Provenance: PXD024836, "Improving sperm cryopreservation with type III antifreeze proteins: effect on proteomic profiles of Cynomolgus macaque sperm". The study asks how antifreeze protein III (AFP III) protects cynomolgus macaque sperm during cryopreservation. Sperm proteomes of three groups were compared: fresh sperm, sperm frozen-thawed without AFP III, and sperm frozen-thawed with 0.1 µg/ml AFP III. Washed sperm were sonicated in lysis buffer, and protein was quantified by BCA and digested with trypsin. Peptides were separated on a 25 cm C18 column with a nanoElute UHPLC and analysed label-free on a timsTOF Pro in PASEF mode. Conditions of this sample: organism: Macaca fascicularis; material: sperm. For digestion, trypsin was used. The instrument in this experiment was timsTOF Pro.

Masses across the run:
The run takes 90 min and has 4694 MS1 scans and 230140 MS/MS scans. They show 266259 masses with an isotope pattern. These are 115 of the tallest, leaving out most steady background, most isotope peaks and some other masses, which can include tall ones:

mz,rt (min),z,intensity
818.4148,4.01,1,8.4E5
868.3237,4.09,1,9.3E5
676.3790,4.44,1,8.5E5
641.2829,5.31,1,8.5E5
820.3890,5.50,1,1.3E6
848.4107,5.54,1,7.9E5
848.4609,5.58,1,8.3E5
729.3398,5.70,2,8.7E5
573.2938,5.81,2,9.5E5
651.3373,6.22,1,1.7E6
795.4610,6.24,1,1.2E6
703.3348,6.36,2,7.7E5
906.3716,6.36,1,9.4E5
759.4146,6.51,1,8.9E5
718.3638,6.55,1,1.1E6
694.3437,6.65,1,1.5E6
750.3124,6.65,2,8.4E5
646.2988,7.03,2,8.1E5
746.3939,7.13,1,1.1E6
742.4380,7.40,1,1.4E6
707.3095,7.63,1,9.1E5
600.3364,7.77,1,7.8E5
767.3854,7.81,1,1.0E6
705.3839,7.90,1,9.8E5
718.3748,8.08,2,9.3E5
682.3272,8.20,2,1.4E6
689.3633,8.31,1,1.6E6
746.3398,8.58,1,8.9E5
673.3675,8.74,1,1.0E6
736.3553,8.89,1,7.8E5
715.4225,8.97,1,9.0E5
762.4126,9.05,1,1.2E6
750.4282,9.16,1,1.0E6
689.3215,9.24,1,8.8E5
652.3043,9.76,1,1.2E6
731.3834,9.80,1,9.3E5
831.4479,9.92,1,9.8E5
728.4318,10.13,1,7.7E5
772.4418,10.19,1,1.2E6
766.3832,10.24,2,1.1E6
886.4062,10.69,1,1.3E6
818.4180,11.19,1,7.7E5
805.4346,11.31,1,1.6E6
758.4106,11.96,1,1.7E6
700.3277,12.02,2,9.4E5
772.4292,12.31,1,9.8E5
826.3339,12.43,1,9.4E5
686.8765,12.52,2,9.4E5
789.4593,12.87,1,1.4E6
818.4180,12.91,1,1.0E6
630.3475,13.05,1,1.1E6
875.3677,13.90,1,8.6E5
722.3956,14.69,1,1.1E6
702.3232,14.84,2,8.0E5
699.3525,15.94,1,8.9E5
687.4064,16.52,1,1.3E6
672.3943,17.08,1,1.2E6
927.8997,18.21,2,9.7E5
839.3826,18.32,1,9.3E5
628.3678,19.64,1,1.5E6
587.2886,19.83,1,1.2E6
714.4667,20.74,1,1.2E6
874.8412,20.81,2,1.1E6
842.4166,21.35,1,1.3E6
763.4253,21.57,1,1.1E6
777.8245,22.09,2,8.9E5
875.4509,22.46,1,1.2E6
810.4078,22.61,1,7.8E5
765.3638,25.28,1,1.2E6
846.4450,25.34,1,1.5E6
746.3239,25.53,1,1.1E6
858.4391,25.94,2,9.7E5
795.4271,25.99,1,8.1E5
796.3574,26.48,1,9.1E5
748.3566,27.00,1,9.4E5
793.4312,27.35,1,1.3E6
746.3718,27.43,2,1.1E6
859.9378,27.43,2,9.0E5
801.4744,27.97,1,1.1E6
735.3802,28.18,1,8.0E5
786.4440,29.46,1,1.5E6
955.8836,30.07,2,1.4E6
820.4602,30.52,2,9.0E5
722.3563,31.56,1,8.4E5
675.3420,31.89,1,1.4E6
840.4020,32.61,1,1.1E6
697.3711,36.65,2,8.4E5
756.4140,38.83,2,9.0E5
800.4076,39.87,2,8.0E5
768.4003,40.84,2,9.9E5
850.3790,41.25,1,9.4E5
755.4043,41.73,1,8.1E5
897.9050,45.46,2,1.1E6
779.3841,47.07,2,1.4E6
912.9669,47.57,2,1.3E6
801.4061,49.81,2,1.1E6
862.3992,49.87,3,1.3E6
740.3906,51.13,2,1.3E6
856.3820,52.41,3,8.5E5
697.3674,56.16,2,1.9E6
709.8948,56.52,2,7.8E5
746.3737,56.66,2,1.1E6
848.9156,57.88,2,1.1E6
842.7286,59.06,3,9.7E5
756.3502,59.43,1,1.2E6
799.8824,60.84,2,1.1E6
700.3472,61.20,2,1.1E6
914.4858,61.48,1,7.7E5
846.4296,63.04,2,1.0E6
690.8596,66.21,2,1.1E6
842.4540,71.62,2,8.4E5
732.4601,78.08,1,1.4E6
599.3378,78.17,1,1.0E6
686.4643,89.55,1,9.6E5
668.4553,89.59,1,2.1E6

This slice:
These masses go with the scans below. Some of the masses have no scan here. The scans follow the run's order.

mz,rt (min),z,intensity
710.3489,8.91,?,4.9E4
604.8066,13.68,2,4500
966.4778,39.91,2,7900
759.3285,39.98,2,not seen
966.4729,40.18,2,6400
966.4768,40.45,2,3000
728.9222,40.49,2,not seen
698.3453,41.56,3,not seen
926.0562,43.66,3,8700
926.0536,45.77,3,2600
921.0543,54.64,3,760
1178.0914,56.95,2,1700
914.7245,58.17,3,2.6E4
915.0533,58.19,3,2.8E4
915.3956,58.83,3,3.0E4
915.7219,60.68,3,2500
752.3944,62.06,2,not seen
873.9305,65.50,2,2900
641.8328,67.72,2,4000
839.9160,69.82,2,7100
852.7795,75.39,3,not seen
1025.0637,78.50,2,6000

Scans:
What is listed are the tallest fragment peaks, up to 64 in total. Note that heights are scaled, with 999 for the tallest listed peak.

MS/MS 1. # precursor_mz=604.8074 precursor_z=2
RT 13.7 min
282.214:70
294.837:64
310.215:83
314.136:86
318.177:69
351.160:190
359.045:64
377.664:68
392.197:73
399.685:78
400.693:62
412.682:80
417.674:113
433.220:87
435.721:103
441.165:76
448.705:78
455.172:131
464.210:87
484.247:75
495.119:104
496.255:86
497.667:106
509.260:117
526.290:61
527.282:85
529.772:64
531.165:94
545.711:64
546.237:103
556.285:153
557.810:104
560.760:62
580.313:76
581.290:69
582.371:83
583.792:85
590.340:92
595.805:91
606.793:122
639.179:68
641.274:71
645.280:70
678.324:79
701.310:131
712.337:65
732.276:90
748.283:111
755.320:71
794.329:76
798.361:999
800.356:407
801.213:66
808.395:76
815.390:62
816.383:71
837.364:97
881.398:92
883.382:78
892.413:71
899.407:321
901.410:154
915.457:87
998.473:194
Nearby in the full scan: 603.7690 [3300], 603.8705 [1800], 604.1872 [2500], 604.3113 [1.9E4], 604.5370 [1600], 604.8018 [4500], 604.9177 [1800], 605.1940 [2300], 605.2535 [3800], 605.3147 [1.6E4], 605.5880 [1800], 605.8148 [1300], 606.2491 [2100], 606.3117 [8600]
Peaks accounted for:
701.310: y5
351.160: y5++
798.361: y6 +P
399.685: y6++
899.407: y7 +T
998.473: y8 +V
556.285: y9++ +L
310.215: b3 +PLV
546.237: y4-H2O
881.398: y7-H2O
282.214: a3
595.805: precursor-H2O++
Peptide matches:
#1 PLVTPHTQC(+57.02)R: 99%

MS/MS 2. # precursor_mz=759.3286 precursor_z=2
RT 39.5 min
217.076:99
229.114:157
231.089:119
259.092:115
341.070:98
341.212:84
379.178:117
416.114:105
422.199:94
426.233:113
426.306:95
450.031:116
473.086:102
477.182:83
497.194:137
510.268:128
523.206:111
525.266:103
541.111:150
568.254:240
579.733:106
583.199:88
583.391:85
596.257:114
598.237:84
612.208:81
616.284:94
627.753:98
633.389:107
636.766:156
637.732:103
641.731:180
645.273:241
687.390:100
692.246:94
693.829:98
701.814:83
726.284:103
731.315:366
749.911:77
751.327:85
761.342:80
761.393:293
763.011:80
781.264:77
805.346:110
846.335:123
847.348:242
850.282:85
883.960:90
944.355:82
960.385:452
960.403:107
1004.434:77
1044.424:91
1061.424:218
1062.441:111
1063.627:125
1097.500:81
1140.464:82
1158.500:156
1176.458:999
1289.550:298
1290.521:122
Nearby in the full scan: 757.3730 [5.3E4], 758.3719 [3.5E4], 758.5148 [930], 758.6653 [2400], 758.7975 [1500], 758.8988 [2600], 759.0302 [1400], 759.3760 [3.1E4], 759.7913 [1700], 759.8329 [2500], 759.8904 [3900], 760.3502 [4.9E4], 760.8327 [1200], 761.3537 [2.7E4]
Peaks accounted for:
568.254: y4
731.315: y5 +Y
846.335: y6 +D
960.385: y7 +N
1061.424: y8 +T
1176.458: y9 +D
1289.550: y10 +L
645.273: y10++
701.814: y11++ +L
229.114: b2 +DL
579.733: y9-H2O++
636.766: y10-NH3++
Peptide matches:
#1 DLLDTNDYEEYK: 99%

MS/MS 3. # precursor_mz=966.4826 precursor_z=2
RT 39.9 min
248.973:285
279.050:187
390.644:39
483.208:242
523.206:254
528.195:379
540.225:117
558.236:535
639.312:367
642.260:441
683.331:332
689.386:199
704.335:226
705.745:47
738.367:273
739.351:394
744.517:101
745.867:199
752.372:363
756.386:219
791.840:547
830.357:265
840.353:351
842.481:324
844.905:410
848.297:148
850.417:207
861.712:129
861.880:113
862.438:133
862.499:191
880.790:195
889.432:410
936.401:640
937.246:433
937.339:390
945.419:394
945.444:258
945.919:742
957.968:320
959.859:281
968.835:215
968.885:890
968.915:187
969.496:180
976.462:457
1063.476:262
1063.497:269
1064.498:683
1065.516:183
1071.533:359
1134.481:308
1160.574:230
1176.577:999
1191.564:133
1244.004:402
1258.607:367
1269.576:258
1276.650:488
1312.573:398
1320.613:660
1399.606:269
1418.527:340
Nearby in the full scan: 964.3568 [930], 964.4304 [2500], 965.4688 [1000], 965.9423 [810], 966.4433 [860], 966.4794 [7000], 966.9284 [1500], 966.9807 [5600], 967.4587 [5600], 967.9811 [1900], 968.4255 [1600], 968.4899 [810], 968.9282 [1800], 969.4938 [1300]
Peaks accounted for:
689.386: y6
976.462: y9 +N(+0.98)GD
1063.497: y10 +S
1176.577: y11 +I
756.386: b8
1071.533: b11 +ISN(+0.98)
1258.607: y12-NH3
639.312: b7-H2O
738.367: b8-H2O
739.351: b8-NH3
957.968: precursor-NH3++
Peptide matches:
#1 GVAENSVVISN(+0.98)GDSNLSLR: 65%

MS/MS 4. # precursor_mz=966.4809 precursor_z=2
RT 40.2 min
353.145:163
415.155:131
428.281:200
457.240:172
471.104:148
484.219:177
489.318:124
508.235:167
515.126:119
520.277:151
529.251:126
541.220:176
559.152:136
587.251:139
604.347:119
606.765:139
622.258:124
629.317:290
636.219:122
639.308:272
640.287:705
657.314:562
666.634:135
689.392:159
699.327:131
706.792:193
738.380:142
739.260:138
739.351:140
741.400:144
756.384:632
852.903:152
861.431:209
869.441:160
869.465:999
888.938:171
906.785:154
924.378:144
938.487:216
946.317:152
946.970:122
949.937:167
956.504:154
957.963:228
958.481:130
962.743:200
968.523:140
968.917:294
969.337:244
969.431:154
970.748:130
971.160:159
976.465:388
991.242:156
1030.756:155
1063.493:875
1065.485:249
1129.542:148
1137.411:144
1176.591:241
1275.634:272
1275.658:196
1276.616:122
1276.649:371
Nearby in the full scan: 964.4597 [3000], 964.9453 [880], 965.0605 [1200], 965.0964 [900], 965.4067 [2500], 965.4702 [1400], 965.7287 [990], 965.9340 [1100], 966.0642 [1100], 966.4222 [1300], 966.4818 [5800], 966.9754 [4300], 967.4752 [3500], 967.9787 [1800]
Peaks accounted for:
689.392: y6
861.431: y8 +GD
976.465: y9 +N(+0.98)
1063.493: y10 +S
1176.591: y11 +I
1275.658: y12 +V
852.903: y16++
657.314: b7
756.384: b8 +V
869.465: b9 +I
956.504: b10 +S
629.317: y12-H2O++
541.220: b6-NH3
639.308: b7-H2O
640.287: b7-NH3
738.380: b8-H2O
739.351: b8-NH3
938.487: b10-H2O
957.963: precursor-NH3++
Peptide matches:
#1 GVAENSVVISN(+0.98)GDSNLSLR: 90%

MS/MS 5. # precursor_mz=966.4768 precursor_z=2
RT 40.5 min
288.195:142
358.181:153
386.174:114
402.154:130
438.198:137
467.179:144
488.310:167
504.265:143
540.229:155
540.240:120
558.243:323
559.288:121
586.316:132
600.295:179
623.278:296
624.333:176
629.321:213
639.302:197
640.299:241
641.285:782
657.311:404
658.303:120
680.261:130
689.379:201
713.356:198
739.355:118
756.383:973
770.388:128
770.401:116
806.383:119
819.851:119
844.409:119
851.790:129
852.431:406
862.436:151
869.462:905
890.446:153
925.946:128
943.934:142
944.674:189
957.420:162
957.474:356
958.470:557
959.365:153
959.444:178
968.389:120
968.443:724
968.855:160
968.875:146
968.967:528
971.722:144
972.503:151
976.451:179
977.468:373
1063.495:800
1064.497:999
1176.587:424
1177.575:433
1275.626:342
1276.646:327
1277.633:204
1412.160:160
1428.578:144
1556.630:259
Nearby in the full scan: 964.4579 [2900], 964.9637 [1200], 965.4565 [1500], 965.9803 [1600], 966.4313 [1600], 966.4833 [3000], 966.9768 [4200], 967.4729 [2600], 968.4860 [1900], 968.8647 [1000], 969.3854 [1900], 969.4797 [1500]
The same precursor as scan 4 and at about the same time. Recurring here: that scan's b7, b8, b9, y6, y9, y10 and y11.
Peaks accounted for:
288.195: y2 +LR
488.310: y4 +LS
689.379: y6 +SN
976.451: y9 +N(+0.98)GD
1063.495: y10 +S
1176.587: y11 +I
1275.626: y12 +V
558.243: b6
657.311: b7 +V
756.383: b8 +V
869.462: b9 +I
844.409: y8-NH3
958.470: y9-H2O
959.444: y9-NH3
629.321: y12-H2O++
540.240: b6-H2O
639.302: b7-H2O
640.299: b7-NH3
739.355: b8-NH3
852.431: b9-NH3
957.474: precursor-H2O++
402.154: int AENS
1064.497: y10 isotope
Peptide matches:
#1 GVAENSVVISN(+0.98)GDSNLSLR: 85%

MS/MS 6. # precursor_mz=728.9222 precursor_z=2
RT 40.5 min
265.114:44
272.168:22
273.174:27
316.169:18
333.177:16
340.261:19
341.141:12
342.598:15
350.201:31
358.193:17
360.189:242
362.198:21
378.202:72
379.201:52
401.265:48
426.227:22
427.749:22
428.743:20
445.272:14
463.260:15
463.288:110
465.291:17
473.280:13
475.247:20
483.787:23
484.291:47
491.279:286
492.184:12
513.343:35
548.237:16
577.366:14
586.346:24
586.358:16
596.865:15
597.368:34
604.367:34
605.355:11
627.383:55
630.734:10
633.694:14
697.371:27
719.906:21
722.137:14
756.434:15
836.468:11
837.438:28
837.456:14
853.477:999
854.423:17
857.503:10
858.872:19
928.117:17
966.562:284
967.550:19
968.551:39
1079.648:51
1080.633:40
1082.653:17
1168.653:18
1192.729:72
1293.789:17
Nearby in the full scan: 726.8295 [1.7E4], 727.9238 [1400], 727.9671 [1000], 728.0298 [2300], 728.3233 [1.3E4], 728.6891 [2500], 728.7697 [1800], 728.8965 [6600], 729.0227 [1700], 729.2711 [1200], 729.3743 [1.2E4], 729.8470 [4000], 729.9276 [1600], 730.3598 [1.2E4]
Peaks accounted for:
272.168: y2 +PR
513.343: y4 +LK
627.383: y5 +N
756.434: y6 +E
853.477: y7 +P
966.562: y8 +I
483.787: y8++
1079.648: y9 +I
1192.729: y10 +I
596.865: y10++
1293.789: y11 +T
265.114: b2 +YT
378.202: b3 +I
491.279: b4 +I
604.367: b5 +I
836.468: y7-NH3
360.189: b3-H2O
473.280: b4-H2O
586.358: b5-H2O
1168.653: b10-NH3
350.201: a3
463.288: a4
719.906: precursor-H2O++
341.141: int PEN
Peptide matches:
#1 YTIIIPENLKPR: 99%

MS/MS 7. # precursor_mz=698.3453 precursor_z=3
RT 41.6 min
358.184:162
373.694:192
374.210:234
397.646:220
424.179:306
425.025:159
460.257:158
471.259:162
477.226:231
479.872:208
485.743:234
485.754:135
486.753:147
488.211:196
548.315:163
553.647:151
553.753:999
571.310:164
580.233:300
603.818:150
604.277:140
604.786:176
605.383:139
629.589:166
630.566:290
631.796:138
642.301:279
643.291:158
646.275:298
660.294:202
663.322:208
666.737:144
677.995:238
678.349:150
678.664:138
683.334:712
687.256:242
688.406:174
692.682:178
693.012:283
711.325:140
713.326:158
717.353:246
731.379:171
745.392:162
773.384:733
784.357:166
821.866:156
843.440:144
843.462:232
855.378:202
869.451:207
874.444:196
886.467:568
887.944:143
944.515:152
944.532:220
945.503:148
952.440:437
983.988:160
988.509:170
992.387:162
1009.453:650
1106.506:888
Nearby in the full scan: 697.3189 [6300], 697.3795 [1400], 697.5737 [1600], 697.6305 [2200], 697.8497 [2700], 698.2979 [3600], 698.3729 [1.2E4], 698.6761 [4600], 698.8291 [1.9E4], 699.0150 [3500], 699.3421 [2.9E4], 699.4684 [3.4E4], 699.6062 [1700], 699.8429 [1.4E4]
Peaks accounted for:
683.334: y5
855.378: y7 +GD
952.440: y8 +P
1009.453: y9 +G
1106.506: y10 +P
553.753: y10++
604.277: y11++ +T
717.353: y13++ +LL
660.294: b5
773.384: b6 +L
886.467: b7 +L
887.944: y16-H2O++
642.301: b5-H2O
869.451: b7-NH3
485.754: b8-NH3++
745.392: a6
424.179: int PGPGD
580.233: int PGDYF
Peptide matches:
#1 YHSK(+43.01)TLLTPGPGDYFPEK: 35%

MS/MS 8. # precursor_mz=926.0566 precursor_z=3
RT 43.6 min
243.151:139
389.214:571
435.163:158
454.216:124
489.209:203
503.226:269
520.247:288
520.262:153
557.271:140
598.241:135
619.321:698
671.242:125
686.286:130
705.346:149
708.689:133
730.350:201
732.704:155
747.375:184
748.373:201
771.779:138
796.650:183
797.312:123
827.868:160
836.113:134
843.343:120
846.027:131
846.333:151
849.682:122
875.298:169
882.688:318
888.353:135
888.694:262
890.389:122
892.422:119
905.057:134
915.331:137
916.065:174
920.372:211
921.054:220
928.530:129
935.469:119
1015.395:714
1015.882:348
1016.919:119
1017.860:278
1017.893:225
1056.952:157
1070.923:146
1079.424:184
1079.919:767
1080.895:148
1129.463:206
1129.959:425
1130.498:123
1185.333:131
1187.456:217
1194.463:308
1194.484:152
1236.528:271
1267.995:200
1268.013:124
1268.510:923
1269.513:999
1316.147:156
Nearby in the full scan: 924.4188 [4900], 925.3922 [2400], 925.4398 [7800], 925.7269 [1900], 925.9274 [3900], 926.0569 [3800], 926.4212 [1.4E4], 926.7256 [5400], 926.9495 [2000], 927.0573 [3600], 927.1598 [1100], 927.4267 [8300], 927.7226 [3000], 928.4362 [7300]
Peaks accounted for:
557.271: y5
1015.395: y17++
1079.424: y18++ +Q
1194.484: y20++ +MV
796.650: y20+++
1268.013: y21++ +F
389.214: b3 +LQF
520.262: b4 +M
619.321: b5 +V
747.375: b6 +Q
1070.923: y18-NH3++
503.226: b4-NH3
730.350: b6-NH3
920.372: precursor-NH3+++
Peptide matches:
#1 LQFMVQGC(+57.02)ENM(+15.99)C(+57.02)PSM(+15.99)NLFSHGTR: 90%

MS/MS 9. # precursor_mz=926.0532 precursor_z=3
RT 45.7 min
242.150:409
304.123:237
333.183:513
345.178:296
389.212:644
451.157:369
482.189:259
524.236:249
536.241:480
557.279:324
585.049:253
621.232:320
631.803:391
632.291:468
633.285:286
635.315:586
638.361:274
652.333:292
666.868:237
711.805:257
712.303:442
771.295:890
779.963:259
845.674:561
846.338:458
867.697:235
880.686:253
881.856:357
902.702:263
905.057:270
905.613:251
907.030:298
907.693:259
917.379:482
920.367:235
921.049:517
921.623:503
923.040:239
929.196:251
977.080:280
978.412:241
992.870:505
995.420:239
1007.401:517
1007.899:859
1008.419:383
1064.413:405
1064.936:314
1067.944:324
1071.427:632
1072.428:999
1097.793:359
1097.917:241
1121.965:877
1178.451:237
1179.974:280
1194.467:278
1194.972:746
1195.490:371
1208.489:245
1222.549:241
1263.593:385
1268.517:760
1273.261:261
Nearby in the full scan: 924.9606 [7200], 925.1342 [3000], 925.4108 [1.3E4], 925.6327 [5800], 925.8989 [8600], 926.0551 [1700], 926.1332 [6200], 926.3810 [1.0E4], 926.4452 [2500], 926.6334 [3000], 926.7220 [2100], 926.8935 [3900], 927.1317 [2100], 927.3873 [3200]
The same precursor as scan 8, but 2 min later. A modification may sit on another residue here, which would move the fragments between the two sites. Recurring here: scan 8's b3, y5 and y20++.
Peaks accounted for:
333.183: y3 +GTR
557.279: y5 +SH
631.803: y11++
711.805: y12++ +C(+57.02)
1007.401: y17++
1071.427: y18++ +Q
1194.467: y20++ +M(+15.99)V
845.674: y21+++ +F
242.150: b2 +LQ
389.212: b3 +F
536.241: b4 +M(+15.99)
635.315: b5 +V
920.367: precursor-NH3+++
712.303: y12++ isotope
1007.899: y17++ isotope
1194.972: y20++ isotope
Peptide matches:
#1 LQFM(+15.99)VQGC(+57.02)ENMC(+57.02)PSM(+15.99)NLFSHGTR: 85%

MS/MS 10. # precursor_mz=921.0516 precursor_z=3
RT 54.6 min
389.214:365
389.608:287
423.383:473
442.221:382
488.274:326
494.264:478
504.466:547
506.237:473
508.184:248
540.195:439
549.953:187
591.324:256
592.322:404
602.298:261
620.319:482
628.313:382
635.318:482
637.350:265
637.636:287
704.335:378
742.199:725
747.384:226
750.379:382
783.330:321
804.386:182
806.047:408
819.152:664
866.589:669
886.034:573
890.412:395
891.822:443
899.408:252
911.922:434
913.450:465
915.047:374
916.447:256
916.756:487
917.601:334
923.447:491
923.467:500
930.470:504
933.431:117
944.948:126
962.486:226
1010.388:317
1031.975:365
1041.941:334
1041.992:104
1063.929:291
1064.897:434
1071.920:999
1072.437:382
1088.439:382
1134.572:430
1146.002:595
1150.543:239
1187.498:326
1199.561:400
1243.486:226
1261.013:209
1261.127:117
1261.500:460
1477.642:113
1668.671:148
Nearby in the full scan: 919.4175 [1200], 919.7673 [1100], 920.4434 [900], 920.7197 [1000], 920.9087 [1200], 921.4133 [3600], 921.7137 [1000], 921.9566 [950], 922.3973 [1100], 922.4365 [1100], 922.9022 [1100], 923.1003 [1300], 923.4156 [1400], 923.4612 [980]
Peaks accounted for:
704.335: y6
1668.671: y14
1071.920: y18++
389.214: b3 +LQF
747.384: b6 +MVQ
804.386: b7 +G
1243.486: b21++
1199.561: y11-CH4SO
602.298: b5-NH3
915.047: precursor-H2O+++
Peptide matches:
#1 LQFMVQGC(+57.02)ENMC(+57.02)PSM(+15.99)N(+0.98)LFSHGTR: 20%
#2 LQFMVQGC(+57.02)EN(+0.98)M(+15.99)C(+57.02)PSMNLFSHGTR: 20%
#3 LQFMVQGC(+57.02)ENM(+15.99)C(+57.02)PSMN(+0.98)LFSHGTR: 15%
Positional isomers that this scan does not fully resolve.

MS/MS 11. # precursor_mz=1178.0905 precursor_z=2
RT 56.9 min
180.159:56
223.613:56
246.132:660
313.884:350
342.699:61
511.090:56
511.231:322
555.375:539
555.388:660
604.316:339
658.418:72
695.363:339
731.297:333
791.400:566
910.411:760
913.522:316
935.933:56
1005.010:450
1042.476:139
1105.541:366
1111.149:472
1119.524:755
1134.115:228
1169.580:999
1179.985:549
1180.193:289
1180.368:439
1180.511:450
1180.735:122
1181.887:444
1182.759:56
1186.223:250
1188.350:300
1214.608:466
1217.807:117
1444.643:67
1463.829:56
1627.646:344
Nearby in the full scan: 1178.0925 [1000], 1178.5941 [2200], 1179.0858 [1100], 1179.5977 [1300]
Peaks accounted for:
555.388: y5
913.522: y8 +QET
791.400: b8
1042.476: b10 +NH
1169.580: precursor-NH3++
Peptide matches:
#1 AYITDGGLNHVWDQETPVVLK: 60%

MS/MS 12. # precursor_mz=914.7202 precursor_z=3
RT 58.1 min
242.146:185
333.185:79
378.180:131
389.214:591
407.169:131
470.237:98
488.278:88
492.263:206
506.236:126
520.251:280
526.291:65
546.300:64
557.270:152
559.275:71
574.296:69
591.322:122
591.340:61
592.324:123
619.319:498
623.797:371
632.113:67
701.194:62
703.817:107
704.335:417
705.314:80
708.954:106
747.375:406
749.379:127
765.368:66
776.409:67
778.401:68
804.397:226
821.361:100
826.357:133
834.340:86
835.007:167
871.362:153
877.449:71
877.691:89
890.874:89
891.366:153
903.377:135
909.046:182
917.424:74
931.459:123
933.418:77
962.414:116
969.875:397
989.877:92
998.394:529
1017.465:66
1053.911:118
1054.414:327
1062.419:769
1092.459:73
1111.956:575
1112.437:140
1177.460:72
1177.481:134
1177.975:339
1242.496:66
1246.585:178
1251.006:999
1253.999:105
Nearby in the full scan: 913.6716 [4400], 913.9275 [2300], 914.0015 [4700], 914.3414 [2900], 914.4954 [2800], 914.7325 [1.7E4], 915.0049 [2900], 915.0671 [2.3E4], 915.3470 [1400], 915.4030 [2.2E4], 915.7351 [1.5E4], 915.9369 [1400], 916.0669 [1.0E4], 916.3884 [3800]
Against scan 9, the neutral mass is about 34.00 Da lighter. Shared peaks include scan 9's b2, b3, y3 and y5. Shifted by that mass, divided by the ion's charge: scan 9's y20++ to 1177.481.
Peaks accounted for:
333.185: y3 +GTR
470.237: y4 +H
557.270: y5 +S
704.335: y6 +F
931.459: y8 +NL
1246.585: y11 +PSM
623.797: y11++
703.817: y12++ +C(+57.02)
834.340: y14++ +NM(+15.99)
969.875: y16++ +C(+57.02)E(-18.01)
998.394: y17++ +G
1062.419: y18++ +Q
1111.956: y19++ +V
1177.481: y20++ +M
1251.006: y21++ +F
242.146: b2 +LQ
389.214: b3 +F
520.251: b4 +M
619.319: b5 +V
747.375: b6 +Q
804.397: b7 +G
989.877: y17-NH3++
1053.911: y18-NH3++
1242.496: y21-NH3++
591.322: a5
909.046: precursor-NH3+++
378.180: int FMV
407.169: int QFM
506.236: int QFMV
1177.975: y20++ isotope
Peptide matches:
#1 LQFMVQGC(+57.02)E(-18.01)NM(+15.99)C(+57.02)PSMNLFSHGTR: 90%

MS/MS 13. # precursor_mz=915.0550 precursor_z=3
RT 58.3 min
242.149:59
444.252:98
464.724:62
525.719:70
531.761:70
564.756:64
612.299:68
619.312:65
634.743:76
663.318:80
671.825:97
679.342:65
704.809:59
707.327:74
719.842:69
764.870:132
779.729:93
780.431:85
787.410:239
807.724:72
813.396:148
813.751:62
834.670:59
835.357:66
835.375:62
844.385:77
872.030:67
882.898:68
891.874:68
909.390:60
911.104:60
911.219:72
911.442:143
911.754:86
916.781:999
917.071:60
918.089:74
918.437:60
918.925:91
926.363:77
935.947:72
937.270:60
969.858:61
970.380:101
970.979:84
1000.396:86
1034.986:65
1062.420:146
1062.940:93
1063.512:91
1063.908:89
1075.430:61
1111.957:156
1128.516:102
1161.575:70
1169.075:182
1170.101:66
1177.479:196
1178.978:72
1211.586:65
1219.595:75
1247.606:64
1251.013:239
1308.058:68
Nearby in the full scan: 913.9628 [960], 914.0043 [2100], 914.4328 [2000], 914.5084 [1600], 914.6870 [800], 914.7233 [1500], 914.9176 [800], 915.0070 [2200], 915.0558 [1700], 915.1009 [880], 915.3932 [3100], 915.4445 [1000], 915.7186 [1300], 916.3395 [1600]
Peaks accounted for: none made
Peptide matches: no peptide assigned

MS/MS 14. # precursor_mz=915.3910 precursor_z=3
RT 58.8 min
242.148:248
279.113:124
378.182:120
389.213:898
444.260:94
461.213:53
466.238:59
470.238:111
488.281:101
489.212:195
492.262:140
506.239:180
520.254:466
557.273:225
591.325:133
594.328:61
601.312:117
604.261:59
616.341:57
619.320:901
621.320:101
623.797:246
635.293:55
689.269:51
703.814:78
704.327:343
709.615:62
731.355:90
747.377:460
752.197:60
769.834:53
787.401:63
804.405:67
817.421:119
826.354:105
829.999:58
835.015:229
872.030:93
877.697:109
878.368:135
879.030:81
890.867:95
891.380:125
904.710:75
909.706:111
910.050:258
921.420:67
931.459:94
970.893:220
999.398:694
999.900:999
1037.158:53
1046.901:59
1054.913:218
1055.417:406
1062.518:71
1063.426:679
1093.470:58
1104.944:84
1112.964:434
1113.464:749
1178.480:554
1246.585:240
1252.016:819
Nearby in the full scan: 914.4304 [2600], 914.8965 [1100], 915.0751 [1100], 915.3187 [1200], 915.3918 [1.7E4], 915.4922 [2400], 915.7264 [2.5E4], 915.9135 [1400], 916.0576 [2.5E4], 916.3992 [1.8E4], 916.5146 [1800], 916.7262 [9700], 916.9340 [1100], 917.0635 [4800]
Compared with scan 9, the neutral mass is about 31.99 Da lighter. The peaks in common include that scan's b2, b3 and y5. Shifted by that mass, divided by the ion's charge: scan 9's y20++ to 1178.480, y21+++ to 835.015.
Peaks accounted for:
470.238: y4
557.273: y5 +S
817.421: y7 +LF
931.459: y8 +N
466.238: y8++
1062.518: y9 +M
1246.585: y11 +PS
623.797: y11++
703.814: y12++ +C(+57.02)
826.354: y14++ +NM
890.867: y15++ +E
970.893: y16++ +C(+57.02)
999.398: y17++ +G
1063.426: y18++ +Q
1112.964: y19++ +V
1178.480: y20++ +M
1252.016: y21++ +F
835.015: y21+++
877.697: y22+++ +Q
242.148: b2 +LQ
389.213: b3 +F
520.254: b4 +M
619.320: b5 +V
747.377: b6 +Q
804.405: b7 +G
1093.470: b9 +C(+57.02)E
1054.913: y18-NH3++
601.312: b5-H2O
492.262: a4
591.325: a5
909.706: precursor-NH3+++
279.113: int FM
378.182: int FMV
506.239: int QFMV
999.900: y17++ isotope
1055.417: y18-NH3++ isotope
1113.464: y19++ isotope
Peptide matches:
#1 LQFMVQGC(+57.02)ENMC(+57.02)PSMNLFSHGTR: 99%

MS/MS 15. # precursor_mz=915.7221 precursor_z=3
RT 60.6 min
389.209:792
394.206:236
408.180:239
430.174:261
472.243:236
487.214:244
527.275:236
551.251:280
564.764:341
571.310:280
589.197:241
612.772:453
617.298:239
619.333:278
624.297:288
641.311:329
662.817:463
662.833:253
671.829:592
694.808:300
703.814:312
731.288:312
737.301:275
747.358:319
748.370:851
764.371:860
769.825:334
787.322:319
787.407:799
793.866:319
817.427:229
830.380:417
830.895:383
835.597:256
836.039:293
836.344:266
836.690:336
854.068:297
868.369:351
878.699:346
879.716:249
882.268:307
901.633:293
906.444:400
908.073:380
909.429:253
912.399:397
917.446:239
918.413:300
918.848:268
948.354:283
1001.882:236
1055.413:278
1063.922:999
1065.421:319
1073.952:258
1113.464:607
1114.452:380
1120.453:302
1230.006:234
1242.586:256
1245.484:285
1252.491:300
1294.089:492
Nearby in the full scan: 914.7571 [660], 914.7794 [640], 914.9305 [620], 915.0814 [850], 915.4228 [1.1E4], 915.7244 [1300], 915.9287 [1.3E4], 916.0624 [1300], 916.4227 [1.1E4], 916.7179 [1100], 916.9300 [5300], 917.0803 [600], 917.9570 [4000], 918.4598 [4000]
Peaks accounted for:
817.427: y7
624.297: y11++
769.825: y13++ +MC(+57.02)
1063.922: y18++
1113.464: y19++ +V
619.333: b5
1055.413: y18-NH3++
Peptide matches:
#1 LQFMVQGC(+57.02)ENMC(+57.02)PSMN(+0.98)LFSHGTR: 40%
#2 LQFMVQ(+0.98)GC(+57.02)ENMC(+57.02)PSMNLFSHGTR: 5%
#3 LQFMVQGC(+57.02)EN(+0.98)MC(+57.02)PSMNLFSHGTR: 5%
Positional isomers that this scan does not fully resolve.

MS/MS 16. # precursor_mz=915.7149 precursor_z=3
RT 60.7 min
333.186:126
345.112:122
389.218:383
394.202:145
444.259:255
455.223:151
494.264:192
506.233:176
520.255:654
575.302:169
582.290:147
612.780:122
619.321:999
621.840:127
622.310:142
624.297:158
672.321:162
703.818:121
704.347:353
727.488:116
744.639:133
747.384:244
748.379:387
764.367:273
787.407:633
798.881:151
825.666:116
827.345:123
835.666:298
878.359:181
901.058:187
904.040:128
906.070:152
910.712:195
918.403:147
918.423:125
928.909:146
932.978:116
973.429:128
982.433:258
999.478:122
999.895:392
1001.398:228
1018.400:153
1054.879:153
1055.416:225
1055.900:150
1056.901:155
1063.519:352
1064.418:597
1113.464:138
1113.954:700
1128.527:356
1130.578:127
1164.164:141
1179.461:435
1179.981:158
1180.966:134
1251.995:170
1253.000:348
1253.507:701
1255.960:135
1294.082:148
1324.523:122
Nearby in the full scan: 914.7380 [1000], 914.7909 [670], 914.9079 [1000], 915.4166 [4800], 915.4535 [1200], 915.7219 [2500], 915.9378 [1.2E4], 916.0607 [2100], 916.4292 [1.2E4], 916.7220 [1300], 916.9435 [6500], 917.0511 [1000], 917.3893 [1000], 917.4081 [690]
Peaks accounted for:
333.186: y3 +GTR
704.347: y6 +FSH
703.818: y12++
999.895: y17++
1113.464: y19++ +VQ
389.218: b3 +LQF
520.255: b4 +M
619.321: b5 +V
747.384: b6 +Q
1055.416: y18-NH3++
Peptide matches:
#1 LQFMVQGC(+57.02)EN(+0.98)MC(+57.02)PSMNLFSHGTR: 40%
#2 LQFMVQGC(+57.02)ENMC(+57.02)PSMN(+0.98)LFSHGTR: 25%
Positional isomers that this scan does not fully resolve.

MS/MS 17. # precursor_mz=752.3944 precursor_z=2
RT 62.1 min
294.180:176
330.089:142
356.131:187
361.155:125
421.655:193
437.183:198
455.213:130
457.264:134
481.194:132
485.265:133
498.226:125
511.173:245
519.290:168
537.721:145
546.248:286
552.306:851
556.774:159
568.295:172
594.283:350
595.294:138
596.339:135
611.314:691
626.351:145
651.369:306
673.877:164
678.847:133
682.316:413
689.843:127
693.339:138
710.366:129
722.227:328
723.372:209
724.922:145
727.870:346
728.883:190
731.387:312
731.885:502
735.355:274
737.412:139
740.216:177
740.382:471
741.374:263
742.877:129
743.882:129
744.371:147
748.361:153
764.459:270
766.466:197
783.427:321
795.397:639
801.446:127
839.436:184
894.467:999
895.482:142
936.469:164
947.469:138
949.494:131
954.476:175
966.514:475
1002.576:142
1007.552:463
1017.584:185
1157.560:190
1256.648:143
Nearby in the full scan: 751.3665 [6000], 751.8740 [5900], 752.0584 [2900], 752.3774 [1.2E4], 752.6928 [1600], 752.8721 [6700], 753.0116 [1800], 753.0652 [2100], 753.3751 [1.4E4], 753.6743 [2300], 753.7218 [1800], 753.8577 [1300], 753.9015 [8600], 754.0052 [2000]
Peaks accounted for: none made
Peptide matches: not identified

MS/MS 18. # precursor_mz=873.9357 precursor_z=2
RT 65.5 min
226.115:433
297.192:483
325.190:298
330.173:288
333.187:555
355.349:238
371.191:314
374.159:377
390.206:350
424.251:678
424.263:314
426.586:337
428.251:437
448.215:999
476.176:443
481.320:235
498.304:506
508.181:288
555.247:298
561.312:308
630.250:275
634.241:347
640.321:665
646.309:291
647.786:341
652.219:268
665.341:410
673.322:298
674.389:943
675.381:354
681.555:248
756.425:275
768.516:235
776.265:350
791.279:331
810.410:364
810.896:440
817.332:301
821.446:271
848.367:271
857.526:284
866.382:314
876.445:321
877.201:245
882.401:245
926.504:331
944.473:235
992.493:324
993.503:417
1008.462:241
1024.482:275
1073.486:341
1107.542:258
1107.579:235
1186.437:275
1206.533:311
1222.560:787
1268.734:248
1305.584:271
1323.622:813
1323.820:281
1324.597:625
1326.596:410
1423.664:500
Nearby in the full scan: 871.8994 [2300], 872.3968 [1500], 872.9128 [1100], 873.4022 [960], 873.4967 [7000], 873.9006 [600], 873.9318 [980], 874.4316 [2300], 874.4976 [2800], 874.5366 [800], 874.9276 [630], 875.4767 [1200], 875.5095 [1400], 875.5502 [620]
Peaks accounted for:
333.187: y2 +WK
448.215: y3 +D
561.312: y4 +L
674.389: y5 +I
821.446: y6 +F
993.503: y8 +GN(+0.98)
1107.542: y9 +N
1222.560: y10 +D
1323.622: y11 +T
226.115: b3 +AGP
325.190: b4 +V
424.251: b5 +V
640.321: b7 +TD
1073.486: b11
1305.584: y11-H2O
297.192: a4
Peptide matches:
#1 AGPVVTDNGN(+0.98)FILDWK: 75%
#2 AGPVVTDN(+0.98)GNFILDWK: 20%
Positional isomers that this scan does not fully resolve.

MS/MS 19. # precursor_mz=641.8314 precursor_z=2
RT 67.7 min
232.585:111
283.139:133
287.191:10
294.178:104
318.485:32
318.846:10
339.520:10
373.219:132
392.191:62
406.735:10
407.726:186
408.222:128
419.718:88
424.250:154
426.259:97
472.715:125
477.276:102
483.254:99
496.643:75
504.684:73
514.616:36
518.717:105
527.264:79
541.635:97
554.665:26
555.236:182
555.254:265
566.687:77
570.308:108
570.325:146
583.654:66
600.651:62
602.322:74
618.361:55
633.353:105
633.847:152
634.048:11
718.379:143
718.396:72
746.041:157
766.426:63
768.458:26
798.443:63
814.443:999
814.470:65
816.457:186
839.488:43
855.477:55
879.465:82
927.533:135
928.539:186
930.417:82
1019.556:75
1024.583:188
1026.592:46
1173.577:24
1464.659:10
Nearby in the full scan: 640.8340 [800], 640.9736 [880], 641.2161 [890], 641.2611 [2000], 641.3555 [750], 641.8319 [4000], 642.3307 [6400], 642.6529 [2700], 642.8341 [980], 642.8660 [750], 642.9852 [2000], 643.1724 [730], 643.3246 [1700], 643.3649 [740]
Peaks accounted for:
570.325: y4
814.443: y6 +PF
407.726: y6++
927.533: y7 +L
1024.583: y8 +P
555.254: int PFFY
Peptide matches:
#1 EEPLPFFYLK: 70%

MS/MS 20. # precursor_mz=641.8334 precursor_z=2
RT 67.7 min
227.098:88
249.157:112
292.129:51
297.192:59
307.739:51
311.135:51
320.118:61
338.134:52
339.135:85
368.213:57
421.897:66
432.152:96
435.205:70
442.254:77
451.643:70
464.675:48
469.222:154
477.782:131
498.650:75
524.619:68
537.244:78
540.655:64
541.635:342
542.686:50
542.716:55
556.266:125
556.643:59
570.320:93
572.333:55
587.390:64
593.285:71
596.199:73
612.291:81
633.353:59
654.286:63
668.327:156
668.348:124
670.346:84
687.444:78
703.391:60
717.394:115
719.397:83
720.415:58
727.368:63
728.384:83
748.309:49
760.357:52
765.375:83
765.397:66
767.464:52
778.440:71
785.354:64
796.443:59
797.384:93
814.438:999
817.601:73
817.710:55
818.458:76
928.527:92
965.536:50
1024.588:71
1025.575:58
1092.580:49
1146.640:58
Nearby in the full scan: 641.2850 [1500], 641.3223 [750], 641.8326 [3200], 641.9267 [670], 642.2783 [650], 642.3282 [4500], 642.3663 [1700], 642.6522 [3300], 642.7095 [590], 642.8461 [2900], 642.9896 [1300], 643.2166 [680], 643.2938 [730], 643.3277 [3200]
Peaks accounted for:
570.320: y4
814.438: y6 +PF
469.222: b4
338.134: b3-H2O
Peptide matches:
#1 EEPLPFFYLK: 80%

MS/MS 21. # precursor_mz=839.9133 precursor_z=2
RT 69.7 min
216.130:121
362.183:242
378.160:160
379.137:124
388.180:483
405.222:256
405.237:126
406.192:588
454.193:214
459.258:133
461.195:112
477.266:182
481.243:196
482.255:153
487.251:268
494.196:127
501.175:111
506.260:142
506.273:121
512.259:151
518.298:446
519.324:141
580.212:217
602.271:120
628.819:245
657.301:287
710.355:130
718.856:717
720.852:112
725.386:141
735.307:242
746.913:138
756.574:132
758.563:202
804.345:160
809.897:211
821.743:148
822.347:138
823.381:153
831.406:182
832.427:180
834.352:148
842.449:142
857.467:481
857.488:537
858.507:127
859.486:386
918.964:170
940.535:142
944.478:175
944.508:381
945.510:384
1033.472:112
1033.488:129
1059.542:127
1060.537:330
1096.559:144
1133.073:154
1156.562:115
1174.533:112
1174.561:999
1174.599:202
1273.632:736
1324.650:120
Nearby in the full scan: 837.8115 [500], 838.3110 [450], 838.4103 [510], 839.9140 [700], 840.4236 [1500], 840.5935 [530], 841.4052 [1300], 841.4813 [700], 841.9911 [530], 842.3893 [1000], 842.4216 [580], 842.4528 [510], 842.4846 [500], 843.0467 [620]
Peaks accounted for:
405.222: y3 +MVR
518.298: y4 +L
857.488: y7 +PLE
944.508: y8 +S
1059.542: y9 +D
1174.561: y10 +D
1273.632: y11 +V
718.856: y12++ +Y
406.192: b3 +ELY
735.307: b6 +VDD
822.347: b7 +S
1156.562: y10-H2O
628.819: y11-NH3++
710.355: y12-NH3++
388.180: b3-H2O
487.251: b4-H2O
602.271: b5-H2O
804.345: b7-H2O
831.406: precursor-NH3++
378.160: int YVD
945.510: y8 isotope
Peptide matches:
#1 ELYVDDSPLELMVR: 99%

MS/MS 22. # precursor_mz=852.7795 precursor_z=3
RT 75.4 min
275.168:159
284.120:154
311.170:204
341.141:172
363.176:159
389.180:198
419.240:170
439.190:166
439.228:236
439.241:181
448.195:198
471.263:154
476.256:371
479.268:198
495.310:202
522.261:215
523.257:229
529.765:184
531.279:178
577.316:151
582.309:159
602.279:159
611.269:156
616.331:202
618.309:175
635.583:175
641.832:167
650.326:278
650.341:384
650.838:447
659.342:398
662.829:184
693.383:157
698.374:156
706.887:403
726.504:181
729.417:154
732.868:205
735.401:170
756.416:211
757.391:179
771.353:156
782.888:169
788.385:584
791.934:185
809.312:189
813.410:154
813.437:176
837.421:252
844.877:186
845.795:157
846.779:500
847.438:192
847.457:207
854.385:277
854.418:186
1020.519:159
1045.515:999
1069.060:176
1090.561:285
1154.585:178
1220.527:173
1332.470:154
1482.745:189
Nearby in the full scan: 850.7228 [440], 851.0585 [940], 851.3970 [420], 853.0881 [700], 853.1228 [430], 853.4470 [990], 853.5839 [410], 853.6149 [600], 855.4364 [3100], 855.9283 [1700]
Peaks accounted for:
275.168: y2 +QK
531.279: y4 +QQ
659.342: y5 +Q
788.385: y6 +E
1045.515: y9 +ASV
523.257: y9++
693.383: y12++ +QLV
529.765: b8++
650.341: b10++ +LQ
706.887: b11++ +L
756.416: b12++ +V
791.934: b13++ +A
771.353: y6-NH3
439.241: b7-H2O++
1154.585: b9-NH3
577.316: b9-H2O++
641.832: b10-NH3++
698.374: b11-NH3++
1069.060: b18-NH3++
846.779: precursor-H2O+++
448.195: int FHY
650.838: b10++ isotope
Peptide matches:
#1 QQQLLFHYLQLVASVEQQQQK: 99%

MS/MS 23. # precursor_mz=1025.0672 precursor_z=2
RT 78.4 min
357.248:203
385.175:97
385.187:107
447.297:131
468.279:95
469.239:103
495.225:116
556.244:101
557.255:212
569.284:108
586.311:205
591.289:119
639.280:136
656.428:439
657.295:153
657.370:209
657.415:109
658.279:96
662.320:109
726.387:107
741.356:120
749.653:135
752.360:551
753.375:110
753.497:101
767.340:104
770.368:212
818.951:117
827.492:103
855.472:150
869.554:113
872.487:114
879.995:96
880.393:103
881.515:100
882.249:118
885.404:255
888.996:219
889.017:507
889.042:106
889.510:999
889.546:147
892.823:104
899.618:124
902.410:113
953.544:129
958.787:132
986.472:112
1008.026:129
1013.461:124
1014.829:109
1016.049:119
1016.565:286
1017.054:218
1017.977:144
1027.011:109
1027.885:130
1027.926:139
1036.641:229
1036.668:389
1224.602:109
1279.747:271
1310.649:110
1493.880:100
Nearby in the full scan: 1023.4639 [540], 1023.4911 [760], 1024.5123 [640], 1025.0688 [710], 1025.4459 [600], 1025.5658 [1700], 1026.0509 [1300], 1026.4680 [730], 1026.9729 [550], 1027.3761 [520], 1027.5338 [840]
Peaks accounted for:
357.248: y3 +PLK
656.428: y6 +SVL
1036.668: y10
1279.747: y12 +DQ
1493.880: y14 +TL
889.017: y16++ +PW
556.244: b5
657.295: b6 +T
770.368: b7 +L
885.404: b8 +D
1013.461: b9 +Q
879.995: y16-H2O++
639.280: b6-H2O
752.360: b7-H2O
1016.049: precursor-H2O++
1016.565: precursor-NH3++
385.187: int PWT
468.279: int PLGIS
Peptide matches:
#1 GSQPWTLDQPLGISVLPLK: 90%

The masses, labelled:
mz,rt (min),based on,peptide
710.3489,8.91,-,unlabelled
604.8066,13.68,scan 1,PLVTPHTQC(+57.02)R
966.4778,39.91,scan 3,GVAENSVVISN(+0.98)GDSNLSLR (uncertain)
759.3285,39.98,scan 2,DLLDTNDYEEYK
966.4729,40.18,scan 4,GVAENSVVISN(+0.98)GDSNLSLR
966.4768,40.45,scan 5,GVAENSVVISN(+0.98)GDSNLSLR
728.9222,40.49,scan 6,YTIIIPENLKPR
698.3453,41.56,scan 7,YHSK(+43.01)TLLTPGPGDYFPEK (only a guess)
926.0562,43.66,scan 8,LQFMVQGC(+57.02)ENM(+15.99)C(+57.02)PSM(+15.99)NLFSHGTR
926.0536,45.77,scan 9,LQFM(+15.99)VQGC(+57.02)ENMC(+57.02)PSM(+15.99)NLFSHGTR
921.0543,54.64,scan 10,LQFMVQGC(+57.02)ENMC(+57.02)PSM(+15.99)N(+0.98)LFSHGTR (only a guess)
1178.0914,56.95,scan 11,AYITDGGLNHVWDQETPVVLK (uncertain)
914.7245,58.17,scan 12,LQFMVQGC(+57.02)E(-18.01)NM(+15.99)C(+57.02)PSMNLFSHGTR
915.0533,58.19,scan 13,unlabelled
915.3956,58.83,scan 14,LQFMVQGC(+57.02)ENMC(+57.02)PSMNLFSHGTR
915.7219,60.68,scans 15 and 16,LQFMVQGC(+57.02)EN(+0.98)MC(+57.02)PSMNLFSHGTR (only a guess)
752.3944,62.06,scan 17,unlabelled
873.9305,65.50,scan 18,AGPVVTDNGN(+0.98)FILDWK (site uncertain)
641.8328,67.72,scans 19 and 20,EEPLPFFYLK (uncertain)
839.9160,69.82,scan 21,ELYVDDSPLELMVR
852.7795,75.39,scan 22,QQQLLFHYLQLVASVEQQQQK
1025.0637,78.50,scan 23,GSQPWTLDQPLGISVLPLK